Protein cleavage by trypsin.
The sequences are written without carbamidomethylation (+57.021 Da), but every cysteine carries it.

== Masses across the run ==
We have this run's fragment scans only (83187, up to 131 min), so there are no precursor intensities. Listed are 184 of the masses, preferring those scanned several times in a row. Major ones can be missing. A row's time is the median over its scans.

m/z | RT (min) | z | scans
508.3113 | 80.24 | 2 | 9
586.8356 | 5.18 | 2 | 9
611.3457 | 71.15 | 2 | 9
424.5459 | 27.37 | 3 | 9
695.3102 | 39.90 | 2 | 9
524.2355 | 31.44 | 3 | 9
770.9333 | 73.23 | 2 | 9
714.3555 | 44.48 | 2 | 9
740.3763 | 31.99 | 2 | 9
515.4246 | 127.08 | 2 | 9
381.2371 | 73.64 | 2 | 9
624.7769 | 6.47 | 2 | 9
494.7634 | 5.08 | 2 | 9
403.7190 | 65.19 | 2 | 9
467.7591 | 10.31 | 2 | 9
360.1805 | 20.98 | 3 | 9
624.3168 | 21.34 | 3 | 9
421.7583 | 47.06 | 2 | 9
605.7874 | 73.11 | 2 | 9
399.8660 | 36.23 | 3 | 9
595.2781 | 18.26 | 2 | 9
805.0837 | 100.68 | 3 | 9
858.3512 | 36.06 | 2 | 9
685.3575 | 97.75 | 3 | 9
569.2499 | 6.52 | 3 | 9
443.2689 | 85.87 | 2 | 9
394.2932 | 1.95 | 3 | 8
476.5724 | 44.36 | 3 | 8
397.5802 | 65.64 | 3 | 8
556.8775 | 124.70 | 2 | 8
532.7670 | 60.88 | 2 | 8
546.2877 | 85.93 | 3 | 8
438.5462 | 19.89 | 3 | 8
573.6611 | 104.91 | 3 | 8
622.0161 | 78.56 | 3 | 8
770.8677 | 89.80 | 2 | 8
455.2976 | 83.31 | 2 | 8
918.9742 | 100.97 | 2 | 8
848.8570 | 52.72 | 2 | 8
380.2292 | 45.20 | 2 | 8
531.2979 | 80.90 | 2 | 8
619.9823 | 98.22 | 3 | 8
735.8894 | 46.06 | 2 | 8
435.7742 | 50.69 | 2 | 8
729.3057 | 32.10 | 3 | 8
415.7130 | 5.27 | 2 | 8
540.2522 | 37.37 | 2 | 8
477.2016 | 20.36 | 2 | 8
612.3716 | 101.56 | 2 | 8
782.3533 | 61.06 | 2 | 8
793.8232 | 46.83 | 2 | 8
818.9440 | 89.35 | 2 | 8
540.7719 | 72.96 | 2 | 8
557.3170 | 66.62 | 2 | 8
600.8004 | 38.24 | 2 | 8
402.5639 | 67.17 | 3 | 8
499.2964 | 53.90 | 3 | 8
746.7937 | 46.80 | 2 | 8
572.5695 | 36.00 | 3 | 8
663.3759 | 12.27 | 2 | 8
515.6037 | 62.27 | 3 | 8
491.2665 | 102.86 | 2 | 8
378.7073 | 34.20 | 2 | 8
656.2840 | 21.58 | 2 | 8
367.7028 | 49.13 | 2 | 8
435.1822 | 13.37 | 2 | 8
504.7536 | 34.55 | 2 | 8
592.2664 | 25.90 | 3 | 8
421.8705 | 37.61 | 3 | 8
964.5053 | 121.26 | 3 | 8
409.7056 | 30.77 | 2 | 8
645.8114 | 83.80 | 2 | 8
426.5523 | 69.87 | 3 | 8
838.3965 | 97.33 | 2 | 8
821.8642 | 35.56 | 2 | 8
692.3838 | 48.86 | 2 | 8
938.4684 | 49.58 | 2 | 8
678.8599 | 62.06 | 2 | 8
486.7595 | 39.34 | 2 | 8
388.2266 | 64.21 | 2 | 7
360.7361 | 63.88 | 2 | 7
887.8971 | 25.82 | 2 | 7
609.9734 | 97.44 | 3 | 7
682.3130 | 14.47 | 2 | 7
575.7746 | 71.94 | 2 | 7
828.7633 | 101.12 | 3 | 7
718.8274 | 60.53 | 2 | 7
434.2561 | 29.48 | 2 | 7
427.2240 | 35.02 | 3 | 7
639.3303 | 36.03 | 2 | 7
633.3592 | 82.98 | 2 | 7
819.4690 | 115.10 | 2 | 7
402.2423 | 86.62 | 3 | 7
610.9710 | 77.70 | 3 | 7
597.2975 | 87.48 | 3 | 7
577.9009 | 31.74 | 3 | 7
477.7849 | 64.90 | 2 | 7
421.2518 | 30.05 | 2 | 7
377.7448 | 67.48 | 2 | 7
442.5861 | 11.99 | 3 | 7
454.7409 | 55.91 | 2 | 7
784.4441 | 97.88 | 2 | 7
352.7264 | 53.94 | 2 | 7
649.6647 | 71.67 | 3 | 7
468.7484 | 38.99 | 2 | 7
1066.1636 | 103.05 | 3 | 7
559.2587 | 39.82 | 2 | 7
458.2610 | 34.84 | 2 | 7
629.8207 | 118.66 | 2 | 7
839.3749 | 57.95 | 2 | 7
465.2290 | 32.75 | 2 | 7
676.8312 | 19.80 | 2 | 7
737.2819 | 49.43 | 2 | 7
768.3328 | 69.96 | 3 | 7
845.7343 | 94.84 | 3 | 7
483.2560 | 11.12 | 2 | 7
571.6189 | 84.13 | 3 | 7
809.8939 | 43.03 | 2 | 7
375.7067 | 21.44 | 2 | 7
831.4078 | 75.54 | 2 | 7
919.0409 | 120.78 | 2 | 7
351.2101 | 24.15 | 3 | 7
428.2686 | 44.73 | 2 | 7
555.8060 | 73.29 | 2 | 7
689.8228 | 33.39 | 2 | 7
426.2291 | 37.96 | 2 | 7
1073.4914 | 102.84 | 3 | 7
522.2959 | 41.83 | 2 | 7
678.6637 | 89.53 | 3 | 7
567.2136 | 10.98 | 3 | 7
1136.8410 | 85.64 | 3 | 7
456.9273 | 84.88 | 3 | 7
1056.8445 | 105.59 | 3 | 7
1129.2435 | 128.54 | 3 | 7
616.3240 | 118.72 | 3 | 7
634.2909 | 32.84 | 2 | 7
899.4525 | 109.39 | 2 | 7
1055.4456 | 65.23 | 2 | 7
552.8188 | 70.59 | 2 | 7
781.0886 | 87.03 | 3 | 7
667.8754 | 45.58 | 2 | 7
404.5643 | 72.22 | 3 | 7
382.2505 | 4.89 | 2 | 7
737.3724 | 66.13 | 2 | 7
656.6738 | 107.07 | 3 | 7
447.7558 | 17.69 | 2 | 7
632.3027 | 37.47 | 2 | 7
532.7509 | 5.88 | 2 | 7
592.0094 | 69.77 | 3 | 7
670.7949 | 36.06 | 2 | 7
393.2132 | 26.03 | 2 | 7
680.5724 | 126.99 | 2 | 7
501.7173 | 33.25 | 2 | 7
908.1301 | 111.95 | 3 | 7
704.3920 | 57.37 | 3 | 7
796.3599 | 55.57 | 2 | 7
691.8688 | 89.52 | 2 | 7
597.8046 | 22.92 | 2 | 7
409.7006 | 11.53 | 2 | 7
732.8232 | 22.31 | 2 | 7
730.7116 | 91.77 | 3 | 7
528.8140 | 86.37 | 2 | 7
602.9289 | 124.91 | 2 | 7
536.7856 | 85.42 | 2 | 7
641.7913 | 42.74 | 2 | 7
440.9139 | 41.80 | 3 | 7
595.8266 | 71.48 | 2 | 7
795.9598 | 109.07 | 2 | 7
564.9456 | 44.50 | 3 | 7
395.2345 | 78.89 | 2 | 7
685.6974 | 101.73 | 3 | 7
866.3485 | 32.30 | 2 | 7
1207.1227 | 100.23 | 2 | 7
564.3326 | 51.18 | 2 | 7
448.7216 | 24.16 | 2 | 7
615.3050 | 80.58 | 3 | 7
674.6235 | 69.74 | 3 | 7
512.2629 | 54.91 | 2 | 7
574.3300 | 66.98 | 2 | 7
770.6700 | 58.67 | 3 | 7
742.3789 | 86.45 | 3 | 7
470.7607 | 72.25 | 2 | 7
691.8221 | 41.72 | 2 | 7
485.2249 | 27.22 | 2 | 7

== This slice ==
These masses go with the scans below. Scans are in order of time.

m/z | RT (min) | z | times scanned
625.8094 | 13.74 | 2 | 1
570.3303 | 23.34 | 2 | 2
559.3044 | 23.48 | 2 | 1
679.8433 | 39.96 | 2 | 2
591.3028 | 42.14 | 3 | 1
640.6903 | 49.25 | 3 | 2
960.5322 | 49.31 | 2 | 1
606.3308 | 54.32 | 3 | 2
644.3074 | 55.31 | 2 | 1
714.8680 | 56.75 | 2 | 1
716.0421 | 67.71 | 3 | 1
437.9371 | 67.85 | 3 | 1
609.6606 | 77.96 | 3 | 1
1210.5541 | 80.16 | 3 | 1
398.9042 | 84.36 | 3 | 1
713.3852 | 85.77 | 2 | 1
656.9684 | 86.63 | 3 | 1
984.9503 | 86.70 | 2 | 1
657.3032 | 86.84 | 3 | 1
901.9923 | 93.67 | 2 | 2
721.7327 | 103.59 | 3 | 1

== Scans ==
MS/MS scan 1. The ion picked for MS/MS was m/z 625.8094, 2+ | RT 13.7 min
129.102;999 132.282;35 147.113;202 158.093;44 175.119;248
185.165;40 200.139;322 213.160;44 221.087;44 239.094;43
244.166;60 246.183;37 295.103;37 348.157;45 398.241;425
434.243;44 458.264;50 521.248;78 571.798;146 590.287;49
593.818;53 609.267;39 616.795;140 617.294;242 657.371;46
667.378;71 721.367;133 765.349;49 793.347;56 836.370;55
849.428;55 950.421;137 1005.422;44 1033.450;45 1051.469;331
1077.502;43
Peptide call: AKTNADTDGMVK (good, 90%)
Ion assignments:
y1 147.113
y2 246.183
y4 434.243
y7 765.349
y8 836.370
y9 950.421
y10 1051.469
y11^2+ 590.287
b2 200.139
b10 1005.422
y1-H2O 129.102
y10-H2O 1033.450
prec-H2O^2+ 616.795
prec-NH3^2+ 617.294

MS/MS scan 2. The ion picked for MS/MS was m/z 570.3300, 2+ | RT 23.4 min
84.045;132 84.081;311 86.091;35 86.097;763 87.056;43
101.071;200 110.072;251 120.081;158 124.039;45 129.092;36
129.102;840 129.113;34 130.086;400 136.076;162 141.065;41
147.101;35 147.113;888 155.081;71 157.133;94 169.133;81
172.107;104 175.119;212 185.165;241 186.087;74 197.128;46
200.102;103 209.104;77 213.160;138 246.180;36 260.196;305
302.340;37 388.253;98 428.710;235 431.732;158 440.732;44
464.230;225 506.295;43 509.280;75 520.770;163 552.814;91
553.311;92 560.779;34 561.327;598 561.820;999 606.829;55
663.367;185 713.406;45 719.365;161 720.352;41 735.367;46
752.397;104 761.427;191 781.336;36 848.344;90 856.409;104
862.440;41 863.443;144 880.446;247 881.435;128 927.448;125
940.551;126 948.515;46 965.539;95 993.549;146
Peptide call: QAGIRPEQIK (good, 95%)
Ion assignments:
y1 147.113
y2 260.196
y3 388.253
y8 940.551
y9^2+ 506.295
b2 200.102
b7 752.397
b8 880.446
b8^2+ 440.732
b9 993.549
y1-H2O 129.102
y1-NH3 130.086
b5-NH3 509.280
b7-NH3 735.367
b8-H2O 862.440
b8-NH3 863.443
b8-H2O^2+ 431.732
a1 101.071
a2 172.107
prec-H2O^2+ 561.327
prec-NH3^2+ 561.820
imm E-H2O 84.045
imm K-NH3 84.081
imm L/I 86.097
imm R 129.113

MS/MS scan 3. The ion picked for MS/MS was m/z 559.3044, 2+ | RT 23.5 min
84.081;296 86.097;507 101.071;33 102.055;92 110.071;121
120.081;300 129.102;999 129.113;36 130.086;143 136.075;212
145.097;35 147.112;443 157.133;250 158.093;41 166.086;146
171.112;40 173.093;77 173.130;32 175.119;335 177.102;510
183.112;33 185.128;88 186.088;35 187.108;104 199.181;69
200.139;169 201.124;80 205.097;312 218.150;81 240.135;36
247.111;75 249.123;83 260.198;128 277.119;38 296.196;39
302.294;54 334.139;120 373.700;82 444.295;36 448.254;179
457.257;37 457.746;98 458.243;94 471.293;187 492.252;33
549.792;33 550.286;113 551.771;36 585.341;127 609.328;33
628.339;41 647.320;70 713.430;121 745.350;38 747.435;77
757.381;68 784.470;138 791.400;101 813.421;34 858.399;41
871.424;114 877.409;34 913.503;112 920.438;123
Peptide call: GFEAKNPNIK (firm, 99%)
Ion assignments:
y1 147.112
y2 260.198
y4 471.293
y5 585.341
y6 713.430
y7 784.470
y8 913.503
y8^2+ 457.257
b2 205.097
b3 334.139
b6 647.320
b8 858.399
y1-H2O 129.102
y1-NH3 130.086
y8-H2O^2+ 448.254
a2 177.102
internal AK 200.139
internal FE-CO 249.123
internal FE 277.119
imm K-NH3 84.081
imm L/I 86.097
imm E 102.055
imm F 120.081

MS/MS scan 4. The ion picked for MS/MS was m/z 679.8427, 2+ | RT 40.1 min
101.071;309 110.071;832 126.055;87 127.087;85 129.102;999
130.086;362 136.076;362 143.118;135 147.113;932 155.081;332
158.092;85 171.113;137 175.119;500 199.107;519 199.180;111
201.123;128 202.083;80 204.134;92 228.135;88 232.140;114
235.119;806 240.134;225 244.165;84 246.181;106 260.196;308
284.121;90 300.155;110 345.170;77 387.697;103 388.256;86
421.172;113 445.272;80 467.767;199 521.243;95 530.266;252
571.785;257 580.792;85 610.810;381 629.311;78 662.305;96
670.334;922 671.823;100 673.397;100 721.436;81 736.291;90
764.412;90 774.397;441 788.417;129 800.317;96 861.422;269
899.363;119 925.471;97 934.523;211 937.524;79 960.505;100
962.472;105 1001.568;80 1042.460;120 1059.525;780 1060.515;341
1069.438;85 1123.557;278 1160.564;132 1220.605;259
Peptide call: TPTPTSPGVCSVR (firm, 99%)
Ion assignments:
y1 175.119
y4 521.243
y7 774.397
y7^2+ 387.697
y8 861.422
y9 962.472
y10 1059.525
y10^2+ 530.266
y11 1160.564
y11^2+ 580.792
y12^2+ 629.311
b2 199.107
b3 300.155
y1-NH3 158.092
y11-H2O^2+ 571.785
a2 171.113

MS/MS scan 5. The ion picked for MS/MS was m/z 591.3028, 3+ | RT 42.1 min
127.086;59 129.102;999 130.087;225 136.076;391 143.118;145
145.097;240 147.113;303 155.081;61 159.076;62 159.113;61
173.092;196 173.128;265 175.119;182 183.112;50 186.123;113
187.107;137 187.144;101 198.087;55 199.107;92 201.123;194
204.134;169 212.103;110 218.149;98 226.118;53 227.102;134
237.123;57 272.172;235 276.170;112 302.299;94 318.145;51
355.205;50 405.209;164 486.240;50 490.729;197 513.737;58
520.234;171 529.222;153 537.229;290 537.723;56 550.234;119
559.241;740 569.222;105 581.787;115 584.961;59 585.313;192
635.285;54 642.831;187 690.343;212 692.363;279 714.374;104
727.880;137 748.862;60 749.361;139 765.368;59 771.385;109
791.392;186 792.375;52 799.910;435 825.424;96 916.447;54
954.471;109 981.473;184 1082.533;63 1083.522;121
Peptide call: FKSEKFDVTVADGGSGK (good, 90%)
Ion assignments:
y1 147.113
y2 204.134
y5 405.209
y6 520.234
y8 690.343
y9 791.392
y15^2+ 748.862
b2 276.170
b9 1082.533
y1-H2O 129.102
y1-NH3 130.087
y2-H2O 186.123
y2-NH3 187.107

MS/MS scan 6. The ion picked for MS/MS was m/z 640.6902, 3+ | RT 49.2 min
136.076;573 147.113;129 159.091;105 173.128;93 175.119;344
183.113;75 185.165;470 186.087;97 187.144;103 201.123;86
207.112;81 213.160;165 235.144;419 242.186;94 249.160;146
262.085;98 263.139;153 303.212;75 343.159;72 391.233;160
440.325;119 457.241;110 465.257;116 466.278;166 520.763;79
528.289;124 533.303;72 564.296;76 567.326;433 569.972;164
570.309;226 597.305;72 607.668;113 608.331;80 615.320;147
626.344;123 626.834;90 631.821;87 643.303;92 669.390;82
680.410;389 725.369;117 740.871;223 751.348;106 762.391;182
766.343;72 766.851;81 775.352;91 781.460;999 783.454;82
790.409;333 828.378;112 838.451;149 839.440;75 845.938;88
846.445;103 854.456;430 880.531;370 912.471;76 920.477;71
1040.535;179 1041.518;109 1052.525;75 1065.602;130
Peptide call: VLKVNDGEGQVTLTYKR (firm, 99%)
Ion assignments:
y1 175.119
y2 303.212
y3 466.278
y4 567.326
y5 680.410
y6 781.460
y6^2+ 391.233
y7 880.531
y9 1065.602
y9^2+ 533.303
y11^2+ 626.344
y13^2+ 740.871
y14^2+ 790.409
y15^2+ 854.456
y15^3+ 569.972
y16^3+ 607.668
b2 213.160
b4 440.325
b6 669.390
b9 912.471
b10 1040.535
b10^2+ 520.763
b11^2+ 570.309
y15-NH3^2+ 845.938
a2 185.165
internal VT-CO 173.128
internal VT-H2O 183.113
internal GQ 186.087
internal VT 201.123
internal LK 242.186
internal KVND 457.241
imm Y 136.076
y15-NH3^2+ 13C 846.445

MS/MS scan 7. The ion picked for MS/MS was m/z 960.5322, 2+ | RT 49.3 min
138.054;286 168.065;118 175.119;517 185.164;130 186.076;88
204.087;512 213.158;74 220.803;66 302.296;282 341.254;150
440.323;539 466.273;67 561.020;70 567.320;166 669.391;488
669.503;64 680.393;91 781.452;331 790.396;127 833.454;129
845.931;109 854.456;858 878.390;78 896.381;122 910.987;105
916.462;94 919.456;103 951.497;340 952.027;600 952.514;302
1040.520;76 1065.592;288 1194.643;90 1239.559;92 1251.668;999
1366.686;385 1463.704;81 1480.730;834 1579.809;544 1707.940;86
Same neutral mass as scan 6, at another charge and at about the same time. The peaks in common include scan 6's b10, y1, y3, y4, y6, y9, y14^2+ and y15^2+.
Peptide call: VLKVNDGEGQVTLTYKR (firm, 99%)
Ion assignments:
y1 175.119
y3 466.273
y4 567.320
y5 680.393
y6 781.452
y9 1065.592
y10 1194.643
y11 1251.668
y12 1366.686
y13 1480.730
y14 1579.809
y14^2+ 790.396
y15^2+ 854.456
y16^2+ 910.987
b2 213.158
b3 341.254
b4 440.323
b6 669.391
b10 1040.520
y13-NH3 1463.704
y15-NH3^2+ 845.931
a2 185.164
prec-NH3^2+ 952.027

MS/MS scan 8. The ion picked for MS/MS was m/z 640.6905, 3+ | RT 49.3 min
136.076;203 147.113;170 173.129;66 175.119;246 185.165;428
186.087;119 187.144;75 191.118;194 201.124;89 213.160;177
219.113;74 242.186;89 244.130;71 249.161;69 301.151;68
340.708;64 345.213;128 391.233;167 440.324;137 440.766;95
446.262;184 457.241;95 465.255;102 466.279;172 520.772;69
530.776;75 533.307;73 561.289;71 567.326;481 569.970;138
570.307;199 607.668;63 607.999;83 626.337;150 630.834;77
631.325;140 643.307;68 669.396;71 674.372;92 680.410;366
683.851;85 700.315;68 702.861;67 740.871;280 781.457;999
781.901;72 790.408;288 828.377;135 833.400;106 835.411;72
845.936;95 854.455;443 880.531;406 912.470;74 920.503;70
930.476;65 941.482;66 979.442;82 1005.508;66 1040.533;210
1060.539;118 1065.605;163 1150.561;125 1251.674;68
Same neutral mass as scan 7, in a different charge state and at about the same time. The peaks in common include that scan's y1, y3, y4, y6, y9, y11, y14^2+ and y15^2+.
Peptide call: VLKVNDGEGQVTLTYKR (firm, 99%)
Ion assignments:
y1 175.119
y3 466.279
y4 567.326
y5 680.410
y5^2+ 340.708
y6 781.457
y6^2+ 391.233
y7 880.531
y7^2+ 440.766
y9 1065.605
y9^2+ 533.307
y11 1251.674
y11^2+ 626.337
y12^2+ 683.851
y13^2+ 740.871
y14^2+ 790.408
y15^2+ 854.455
y15^3+ 569.970
y16^3+ 607.668
b2 213.160
b4 440.324
b6 669.396
b9 912.470
b10 1040.533
b10^2+ 520.772
b11^2+ 570.307
y14-NH3^2+ 781.901
y15-NH3^2+ 845.936
a2 185.165
internal VT-CO 173.129
internal GQ 186.087
internal VT 201.124
internal LK 242.186
internal KVND 457.241
imm Y 136.076
y16^3+ 13C 607.999

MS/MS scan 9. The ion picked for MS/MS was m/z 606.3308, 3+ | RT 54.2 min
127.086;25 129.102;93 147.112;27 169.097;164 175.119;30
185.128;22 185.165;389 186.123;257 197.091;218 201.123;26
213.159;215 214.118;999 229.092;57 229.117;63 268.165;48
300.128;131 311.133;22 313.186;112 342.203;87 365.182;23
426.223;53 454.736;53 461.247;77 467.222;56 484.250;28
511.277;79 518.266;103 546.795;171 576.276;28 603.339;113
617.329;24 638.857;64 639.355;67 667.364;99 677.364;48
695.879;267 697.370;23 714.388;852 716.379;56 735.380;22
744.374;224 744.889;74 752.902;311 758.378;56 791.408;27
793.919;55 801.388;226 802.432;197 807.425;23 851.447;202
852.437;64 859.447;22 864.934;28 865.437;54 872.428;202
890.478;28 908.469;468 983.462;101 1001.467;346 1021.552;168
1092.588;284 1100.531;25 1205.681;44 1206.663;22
Peptide call: unassigned

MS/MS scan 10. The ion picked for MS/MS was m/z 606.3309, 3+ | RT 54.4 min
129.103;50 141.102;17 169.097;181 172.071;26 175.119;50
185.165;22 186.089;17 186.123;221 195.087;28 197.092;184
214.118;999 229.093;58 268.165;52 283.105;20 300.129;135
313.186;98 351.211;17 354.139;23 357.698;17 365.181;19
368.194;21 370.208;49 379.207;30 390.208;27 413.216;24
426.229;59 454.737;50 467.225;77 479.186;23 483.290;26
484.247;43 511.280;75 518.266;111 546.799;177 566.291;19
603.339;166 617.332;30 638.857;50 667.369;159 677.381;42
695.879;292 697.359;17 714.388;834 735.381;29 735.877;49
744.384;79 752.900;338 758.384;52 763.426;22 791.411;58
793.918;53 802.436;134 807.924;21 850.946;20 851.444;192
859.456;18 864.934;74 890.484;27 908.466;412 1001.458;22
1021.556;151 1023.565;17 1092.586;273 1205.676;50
Peptide call: unknown

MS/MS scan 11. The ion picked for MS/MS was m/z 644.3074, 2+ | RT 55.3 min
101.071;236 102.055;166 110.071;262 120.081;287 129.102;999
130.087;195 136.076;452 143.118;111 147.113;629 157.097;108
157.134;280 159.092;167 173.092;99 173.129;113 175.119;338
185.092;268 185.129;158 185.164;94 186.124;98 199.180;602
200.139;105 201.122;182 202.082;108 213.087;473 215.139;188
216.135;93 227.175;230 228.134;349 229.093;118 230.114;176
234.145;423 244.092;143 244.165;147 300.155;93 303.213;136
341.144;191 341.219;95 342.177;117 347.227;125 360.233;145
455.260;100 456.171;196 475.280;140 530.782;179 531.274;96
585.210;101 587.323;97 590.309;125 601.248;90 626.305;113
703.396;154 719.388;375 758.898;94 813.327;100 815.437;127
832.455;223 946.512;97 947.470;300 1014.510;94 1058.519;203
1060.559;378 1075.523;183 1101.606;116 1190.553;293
Peptide call: PDQDELDQLSK (firm, 99%)
Ion assignments:
y1 147.113
y2 234.145
y3 347.227
y4 475.280
y5 590.309
y6 703.396
y7 832.455
y8 947.470
y9 1075.523
y10 1190.553
b2 213.087
b3 341.144
b4 456.171
b5 585.210
b7 813.327
y1-H2O 129.102
y1-NH3 130.087
y2-H2O 216.135
a2 185.092
imm Q 101.071
imm E 102.055

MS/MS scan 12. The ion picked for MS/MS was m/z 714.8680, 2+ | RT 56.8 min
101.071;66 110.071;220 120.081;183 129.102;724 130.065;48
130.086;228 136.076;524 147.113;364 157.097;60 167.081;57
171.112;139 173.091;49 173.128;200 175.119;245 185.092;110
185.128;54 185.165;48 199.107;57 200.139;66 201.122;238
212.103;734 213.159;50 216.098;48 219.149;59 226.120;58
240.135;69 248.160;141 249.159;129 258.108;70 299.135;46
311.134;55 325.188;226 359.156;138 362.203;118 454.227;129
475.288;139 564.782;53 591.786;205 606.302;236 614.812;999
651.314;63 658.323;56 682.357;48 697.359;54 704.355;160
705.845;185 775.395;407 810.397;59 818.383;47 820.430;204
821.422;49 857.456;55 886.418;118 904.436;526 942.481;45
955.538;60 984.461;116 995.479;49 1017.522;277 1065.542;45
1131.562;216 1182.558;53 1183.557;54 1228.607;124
Peptide call: LSPNIEANDLNTK (firm, 99%)
Ion assignments:
y1 147.113
y2 248.160
y3 362.203
y4 475.288
y6 704.355
y7 775.395
y8 904.436
y9 1017.522
y10 1131.562
y11 1228.607
y11^2+ 614.812
y12^2+ 658.323
b2 201.122
y1-H2O 129.102
y1-NH3 130.086
y8-H2O 886.418
y11-NH3^2+ 606.302
b8-H2O 821.422
a2 173.128
internal SP-CO 157.097
internal SP-H2O 167.081
internal SP 185.092
internal PN 212.103
internal NT 216.098
internal SPN 299.135
internal PNI 325.188
internal PNIE 454.227

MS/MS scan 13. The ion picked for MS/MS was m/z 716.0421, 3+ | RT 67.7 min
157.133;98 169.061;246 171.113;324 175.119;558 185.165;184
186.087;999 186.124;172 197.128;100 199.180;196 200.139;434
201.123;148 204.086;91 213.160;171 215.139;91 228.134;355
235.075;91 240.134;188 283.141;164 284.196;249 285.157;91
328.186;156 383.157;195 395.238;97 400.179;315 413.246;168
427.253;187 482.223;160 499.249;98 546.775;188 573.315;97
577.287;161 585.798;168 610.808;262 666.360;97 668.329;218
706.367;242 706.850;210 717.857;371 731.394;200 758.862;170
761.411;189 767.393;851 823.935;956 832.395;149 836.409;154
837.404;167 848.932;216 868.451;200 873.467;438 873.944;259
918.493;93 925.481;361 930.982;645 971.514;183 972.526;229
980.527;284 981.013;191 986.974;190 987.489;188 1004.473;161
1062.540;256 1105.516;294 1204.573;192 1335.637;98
Peptide call: ANVDVIVVDSAHGHSENILR with an M+1 precursor (firm, 99%)
Ion assignments:
y1 175.119
y6 731.394
y7 868.451
y9 1062.540
y12 1335.637
y12^2+ 668.329
y13^2+ 717.857
y14^2+ 767.393
y15^2+ 823.935
y16^2+ 873.467
y17^2+ 930.982
y18^2+ 980.527
b2 186.087
b3 285.157
b4 400.179
b5 499.249
b9 925.481
b12^2+ 610.808
y18-H2O^2+ 971.514
b2-NH3 169.061
b4-NH3 383.157
b5-NH3 482.223
internal VI-CO 185.165
internal NI-CO 200.139
internal VI 213.160
internal NI 228.134
internal DVI 328.186
internal VDVI 427.253

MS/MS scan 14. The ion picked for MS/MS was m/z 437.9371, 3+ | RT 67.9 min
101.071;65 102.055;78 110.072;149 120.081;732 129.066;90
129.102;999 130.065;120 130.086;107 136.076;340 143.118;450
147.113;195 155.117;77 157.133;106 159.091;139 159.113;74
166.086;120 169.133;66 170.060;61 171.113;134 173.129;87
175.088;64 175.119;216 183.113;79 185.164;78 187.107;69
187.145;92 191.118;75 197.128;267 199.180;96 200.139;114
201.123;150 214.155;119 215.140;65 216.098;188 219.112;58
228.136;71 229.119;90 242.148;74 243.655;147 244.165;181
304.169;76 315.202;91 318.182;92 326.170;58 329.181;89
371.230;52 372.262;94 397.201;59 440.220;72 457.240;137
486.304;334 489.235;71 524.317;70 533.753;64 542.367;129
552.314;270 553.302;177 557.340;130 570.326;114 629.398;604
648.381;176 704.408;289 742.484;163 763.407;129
Peptide call: QITNILSGIKPK (firm, 99%)
Ion assignments:
y1 147.113
y2 244.165
y3 372.262
y5 542.367
y6 629.398
y6^2+ 315.202
y7 742.484
b2 242.148
b4 457.240
b5 570.326
y1-H2O 129.102
y1-NH3 130.086
b3-NH3 326.170
b5-H2O 552.314
b5-NH3 553.302
a1 101.071
a2 214.155
internal ITN 329.181
internal ILSG 371.230

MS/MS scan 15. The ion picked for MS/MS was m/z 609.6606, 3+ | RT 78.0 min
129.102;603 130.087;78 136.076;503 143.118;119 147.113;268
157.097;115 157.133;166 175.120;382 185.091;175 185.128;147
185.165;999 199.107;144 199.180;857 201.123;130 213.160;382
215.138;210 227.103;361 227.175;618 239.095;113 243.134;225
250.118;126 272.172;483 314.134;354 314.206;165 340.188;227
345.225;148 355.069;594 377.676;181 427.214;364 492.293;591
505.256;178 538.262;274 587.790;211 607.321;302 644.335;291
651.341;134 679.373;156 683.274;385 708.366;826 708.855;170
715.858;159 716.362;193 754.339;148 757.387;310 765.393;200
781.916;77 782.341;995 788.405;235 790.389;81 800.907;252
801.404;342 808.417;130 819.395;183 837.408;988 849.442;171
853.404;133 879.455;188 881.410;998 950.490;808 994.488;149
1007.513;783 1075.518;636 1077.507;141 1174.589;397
Peptide call: ILSPEIVGTEHYEIAR (firm, 99%)
Ion assignments:
y1 175.120
y5 651.341
y6 788.405
y9 1075.518
y9^2+ 538.262
y10 1174.589
y10^2+ 587.790
y11^2+ 644.335
y12^2+ 708.855
y13^2+ 757.387
y13^3+ 505.256
y14^2+ 800.907
b2 227.175
b3 314.206
a2 199.180
internal SPE 314.134
internal PEI 340.188
imm Y 136.076
y14^2+ 13C 801.404

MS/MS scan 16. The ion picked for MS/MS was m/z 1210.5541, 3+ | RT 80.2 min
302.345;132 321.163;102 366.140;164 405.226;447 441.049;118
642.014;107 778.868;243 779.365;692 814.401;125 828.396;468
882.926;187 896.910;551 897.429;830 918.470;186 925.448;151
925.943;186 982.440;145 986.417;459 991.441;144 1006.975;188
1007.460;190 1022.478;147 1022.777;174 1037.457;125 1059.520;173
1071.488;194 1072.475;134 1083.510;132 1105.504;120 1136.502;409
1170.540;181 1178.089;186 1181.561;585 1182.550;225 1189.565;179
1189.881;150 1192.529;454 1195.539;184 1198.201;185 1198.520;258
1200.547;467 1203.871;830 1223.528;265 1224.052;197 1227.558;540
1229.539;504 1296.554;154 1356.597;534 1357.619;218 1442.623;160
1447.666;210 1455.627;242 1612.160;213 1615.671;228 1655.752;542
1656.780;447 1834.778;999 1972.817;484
Peptide call: GLIYDRPNHDNFNVHGYEEEGSTTTPYDMVR with an M+3 precursor (good, 85%)
Ion assignments:
y3 405.226
y9 1083.510
y10 1170.540
y11 1227.558
y12 1356.597
y16 1834.778
y17^2+ 986.417
y21^2+ 1223.528
b10 1181.561
b13^2+ 778.868
b14^2+ 828.396
b16^2+ 925.448
b17^2+ 1006.975
b18^2+ 1071.488
b20^2+ 1200.547
prec-NH3^3+ 1203.871
b13^2+ 13C 779.365
b16^2+ 13C 925.943

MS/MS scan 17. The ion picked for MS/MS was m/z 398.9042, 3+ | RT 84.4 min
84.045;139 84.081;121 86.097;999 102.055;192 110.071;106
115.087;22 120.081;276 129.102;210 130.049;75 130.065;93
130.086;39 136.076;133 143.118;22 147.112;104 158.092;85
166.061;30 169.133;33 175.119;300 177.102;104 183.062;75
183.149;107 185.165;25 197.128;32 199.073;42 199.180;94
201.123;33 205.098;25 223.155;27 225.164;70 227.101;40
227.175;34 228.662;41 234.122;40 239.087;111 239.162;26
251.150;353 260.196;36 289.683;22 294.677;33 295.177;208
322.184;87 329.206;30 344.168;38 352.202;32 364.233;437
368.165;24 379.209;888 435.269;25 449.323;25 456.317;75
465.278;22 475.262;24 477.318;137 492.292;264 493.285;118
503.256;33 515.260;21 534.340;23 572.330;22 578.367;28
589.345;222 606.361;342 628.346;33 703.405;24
Peptide call: LHLIEPLGFR (firm, 99%)
Ion assignments:
y1 175.119
y2 322.184
y3 379.209
y4 492.292
y5 589.345
y5^2+ 295.177
b2 251.150
b3 364.233
b4 477.318
b4^2+ 239.162
b5 606.361
y1-NH3 158.092
y4-NH3 475.262
b5-H2O^2+ 294.677
a2 223.155
a4 449.323
a5 578.367
internal GF-CO 177.102
internal LI-CO 199.180
internal GF 205.098
internal EP 227.101
internal LI 227.175
imm E-H2O 84.045
imm L/I 86.097
imm E 102.055
imm H 110.071
imm F 120.081

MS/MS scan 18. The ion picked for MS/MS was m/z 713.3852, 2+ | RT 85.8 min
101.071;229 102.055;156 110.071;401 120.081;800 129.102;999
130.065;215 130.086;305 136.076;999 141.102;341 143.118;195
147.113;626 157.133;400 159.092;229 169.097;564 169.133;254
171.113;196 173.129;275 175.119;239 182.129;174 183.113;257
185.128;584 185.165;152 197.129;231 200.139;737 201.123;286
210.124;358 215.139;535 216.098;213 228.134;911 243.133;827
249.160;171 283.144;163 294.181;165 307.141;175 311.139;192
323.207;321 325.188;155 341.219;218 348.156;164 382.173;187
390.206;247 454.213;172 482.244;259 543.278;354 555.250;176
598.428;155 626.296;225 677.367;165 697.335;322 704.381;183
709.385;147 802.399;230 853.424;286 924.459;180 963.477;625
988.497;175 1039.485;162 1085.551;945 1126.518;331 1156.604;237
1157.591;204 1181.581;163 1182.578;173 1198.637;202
Peptide call: QVIPSVYTYVEK (good, 90%)
Ion assignments:
y1 147.113
y6 802.399
y8 988.497
y9 1085.551
y9^2+ 543.278
y10 1198.637
b2 228.134
b3 341.219
y1-H2O 129.102
y1-NH3 130.086
b2-H2O 210.124
b3-H2O 323.207
a1 101.071
a2 200.139
prec-H2O^2+ 704.381
imm E 102.055
imm Y 136.076

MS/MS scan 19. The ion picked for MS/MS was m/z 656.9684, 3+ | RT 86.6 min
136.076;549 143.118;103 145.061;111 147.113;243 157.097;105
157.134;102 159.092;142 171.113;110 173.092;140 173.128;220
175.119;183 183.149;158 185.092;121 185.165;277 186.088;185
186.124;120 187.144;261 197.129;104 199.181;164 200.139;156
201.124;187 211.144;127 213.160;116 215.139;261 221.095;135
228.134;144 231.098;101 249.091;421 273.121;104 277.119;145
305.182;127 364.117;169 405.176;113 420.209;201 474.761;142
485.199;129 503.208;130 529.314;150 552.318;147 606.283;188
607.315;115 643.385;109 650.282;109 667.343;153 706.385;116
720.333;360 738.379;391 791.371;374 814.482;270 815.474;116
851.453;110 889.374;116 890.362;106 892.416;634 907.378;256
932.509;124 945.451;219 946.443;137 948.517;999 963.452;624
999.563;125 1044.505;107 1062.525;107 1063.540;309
Peptide call: SGQTEFEQVATANWDSAK (firm, 99%)
Ion assignments:
y1 147.113
y3 305.182
y4 420.209
y5 606.283
y6 720.333
y7 791.371
y8 892.416
y9 963.452
y10 1062.525
b2 145.061
b3 273.121
b5 503.208
b6 650.282
b8 907.378
y2-H2O 200.139
y2-NH3 201.124
y9-H2O 945.451
y10-H2O 1044.505
b5-H2O 485.199
b8-H2O 889.374
b8-NH3 890.362
internal FEQ 405.176
imm W 159.092

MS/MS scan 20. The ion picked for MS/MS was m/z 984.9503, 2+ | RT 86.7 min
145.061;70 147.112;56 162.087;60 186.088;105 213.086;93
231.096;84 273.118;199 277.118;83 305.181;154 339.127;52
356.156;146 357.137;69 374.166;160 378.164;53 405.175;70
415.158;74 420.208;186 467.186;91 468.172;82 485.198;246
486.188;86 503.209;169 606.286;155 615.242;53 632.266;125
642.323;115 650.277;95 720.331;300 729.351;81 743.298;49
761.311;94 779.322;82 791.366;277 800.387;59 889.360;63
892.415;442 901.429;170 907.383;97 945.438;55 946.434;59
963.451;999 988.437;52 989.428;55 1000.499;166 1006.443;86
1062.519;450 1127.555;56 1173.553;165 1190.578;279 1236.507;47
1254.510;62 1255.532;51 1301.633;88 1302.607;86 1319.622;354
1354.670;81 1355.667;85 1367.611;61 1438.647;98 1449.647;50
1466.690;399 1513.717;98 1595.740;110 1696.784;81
The same neutral mass as scan 19, at another charge and at about the same time. The peaks in common include that scan's y3, y4, y5, y6, y7, y8, y9 and y10.
Peptide call: SGQTEFEQVATANWDSAK (firm, 99%)
Ion assignments:
y1 147.112
y3 305.181
y4 420.208
y5 606.286
y6 720.331
y7 791.366
y8 892.415
y9 963.451
y10 1062.519
y11 1190.578
y12 1319.622
y13 1466.690
y14 1595.740
y15 1696.784
b2 145.061
b3 273.118
b4 374.166
b5 503.209
b6 650.277
b7 779.322
b8 907.383
b9 1006.443
y9-H2O 945.438
y9-NH3 946.434
y11-NH3 1173.553
b4-H2O 356.156
b4-NH3 357.137
b5-H2O 485.198
b6-H2O 632.266
b7-H2O 761.311
b8-H2O 889.360
b9-H2O 988.437
b9-NH3 989.428
internal GQ 186.088
internal TE-H2O 213.086
internal TE 231.096
internal EF 277.118
internal TEF 378.164
internal FEQ 405.175

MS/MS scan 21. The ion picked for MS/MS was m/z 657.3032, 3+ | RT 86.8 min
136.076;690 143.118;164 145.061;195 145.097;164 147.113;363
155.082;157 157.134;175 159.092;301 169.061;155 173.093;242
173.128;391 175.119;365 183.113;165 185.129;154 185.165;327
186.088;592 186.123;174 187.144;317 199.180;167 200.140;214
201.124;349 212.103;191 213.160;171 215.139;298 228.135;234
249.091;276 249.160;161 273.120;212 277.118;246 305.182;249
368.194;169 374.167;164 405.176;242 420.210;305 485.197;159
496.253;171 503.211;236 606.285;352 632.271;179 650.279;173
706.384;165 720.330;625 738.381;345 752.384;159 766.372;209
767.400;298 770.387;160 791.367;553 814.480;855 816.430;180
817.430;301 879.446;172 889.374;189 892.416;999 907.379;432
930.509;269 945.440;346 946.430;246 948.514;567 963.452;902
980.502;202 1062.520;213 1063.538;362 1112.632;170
Peptide call: SGQTEFEQVATANWDSAK with an M+1 precursor (firm, 99%)
Ion assignments:
y1 147.113
y3 305.182
y4 420.210
y5 606.285
y6 720.330
y7 791.367
y8 892.416
y9 963.452
y10 1062.520
b2 145.061
b3 273.120
b4 374.167
b5 503.211
b6 650.279
b8 907.379
y2-H2O 200.140
y2-NH3 201.124
y9-H2O 945.440
y9-NH3 946.430
b5-H2O 485.197
b6-H2O 632.271
b8-H2O 889.374
internal AT-CO 145.097
internal AT-H2O 155.082
internal AT 173.093
internal GQ 186.088
internal QV 228.135
internal EF 277.118
internal FEQ 405.176
imm W 159.092

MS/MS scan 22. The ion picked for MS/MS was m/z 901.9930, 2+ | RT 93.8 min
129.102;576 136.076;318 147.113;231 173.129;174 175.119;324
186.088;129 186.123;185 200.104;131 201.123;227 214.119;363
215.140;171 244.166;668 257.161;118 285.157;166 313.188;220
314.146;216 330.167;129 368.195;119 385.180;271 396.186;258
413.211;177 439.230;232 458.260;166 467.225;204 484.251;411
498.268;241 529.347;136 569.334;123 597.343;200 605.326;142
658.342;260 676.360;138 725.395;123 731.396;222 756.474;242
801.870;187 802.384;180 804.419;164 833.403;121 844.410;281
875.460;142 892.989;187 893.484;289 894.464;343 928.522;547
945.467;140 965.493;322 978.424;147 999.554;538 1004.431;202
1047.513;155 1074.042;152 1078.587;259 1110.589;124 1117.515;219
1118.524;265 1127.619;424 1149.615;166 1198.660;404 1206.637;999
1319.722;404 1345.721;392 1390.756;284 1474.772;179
Peptide call: VGGAQAIGALAYGTESIPK (good, 90%)
Ion assignments:
y1 147.113
y2 244.166
y7 731.396
y8 894.464
y9 965.493
y10 1078.587
y11 1149.615
y12 1206.637
y13 1319.722
y14 1390.756
b3 214.119
b4 285.157
b5 413.211
b6 484.251
b9 725.395
b5-NH3 396.186
b6-NH3 467.225
a2 129.102
a3 186.123
a4 257.161
prec-H2O^2+ 892.989
internal SI-CO 173.129
internal GGA 186.088
internal AQ 200.104
internal SI 201.123
internal QAI 313.188
internal GGAQ 314.146
internal ESI 330.167
imm Y 136.076
prec-H2O^2+ 13C 893.484

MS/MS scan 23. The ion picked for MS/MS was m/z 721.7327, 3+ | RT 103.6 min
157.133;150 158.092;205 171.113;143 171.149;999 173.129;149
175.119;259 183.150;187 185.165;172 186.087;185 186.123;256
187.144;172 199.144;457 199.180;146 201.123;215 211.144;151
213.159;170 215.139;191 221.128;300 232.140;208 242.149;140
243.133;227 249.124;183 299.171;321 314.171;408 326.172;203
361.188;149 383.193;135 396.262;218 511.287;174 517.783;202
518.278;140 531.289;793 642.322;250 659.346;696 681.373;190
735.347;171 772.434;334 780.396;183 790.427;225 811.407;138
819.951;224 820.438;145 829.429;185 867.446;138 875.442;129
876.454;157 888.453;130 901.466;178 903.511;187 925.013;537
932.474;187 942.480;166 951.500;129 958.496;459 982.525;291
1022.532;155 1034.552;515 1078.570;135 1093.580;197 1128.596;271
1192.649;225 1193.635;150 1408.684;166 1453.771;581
Peptide call: VVDPLGKPLDGLGEIQGIEGR with an M+1 precursor (firm, 99%)
Ion assignments:
y1 175.119
y2 232.140
y5 531.289
y6 659.346
y7 772.434
y8 901.466
y9 958.496
y11 1128.596
y14 1453.771
y16^2+ 819.951
y18^2+ 925.013
y19^2+ 982.525
b2 199.144
b3 314.171
y1-NH3 158.092
y6-NH3 642.322
a2 171.149
internal LG 171.113
internal PL-CO 183.150
internal QG 186.087
internal GK 186.123
internal PL 211.144
internal EI-CO 215.139
internal IQ 242.149
internal EI 243.133
internal IQG 299.171
internal DPL 326.172
internal DPLG 383.193
internal PLGK 396.262

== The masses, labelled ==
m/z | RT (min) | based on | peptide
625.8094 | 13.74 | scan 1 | AKTNADTDGMVK
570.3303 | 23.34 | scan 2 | QAGIRPEQIK
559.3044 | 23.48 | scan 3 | GFEAKNPNIK
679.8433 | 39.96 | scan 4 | TPTPTSPGVCSVR
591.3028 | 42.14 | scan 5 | FKSEKFDVTVADGGSGK
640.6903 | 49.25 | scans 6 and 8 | VLKVNDGEGQVTLTYKR
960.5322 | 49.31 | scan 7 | VLKVNDGEGQVTLTYKR
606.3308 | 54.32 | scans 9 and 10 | no label
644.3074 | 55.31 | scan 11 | PDQDELDQLSK
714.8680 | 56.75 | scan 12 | LSPNIEANDLNTK
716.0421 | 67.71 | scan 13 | ANVDVIVVDSAHGHSENILR with an M+1 precursor
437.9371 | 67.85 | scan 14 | QITNILSGIKPK
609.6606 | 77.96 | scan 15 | ILSPEIVGTEHYEIAR
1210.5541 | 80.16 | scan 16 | GLIYDRPNHDNFNVHGYEEEGSTTTPYDMVR with an M+3 precursor
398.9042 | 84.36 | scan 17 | LHLIEPLGFR
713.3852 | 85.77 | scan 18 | QVIPSVYTYVEK
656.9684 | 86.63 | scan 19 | SGQTEFEQVATANWDSAK
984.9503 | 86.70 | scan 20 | SGQTEFEQVATANWDSAK
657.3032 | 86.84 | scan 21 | SGQTEFEQVATANWDSAK with an M+1 precursor
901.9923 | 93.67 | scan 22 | VGGAQAIGALAYGTESIPK
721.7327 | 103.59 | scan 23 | VVDPLGKPLDGLGEIQGIEGR with an M+1 precursor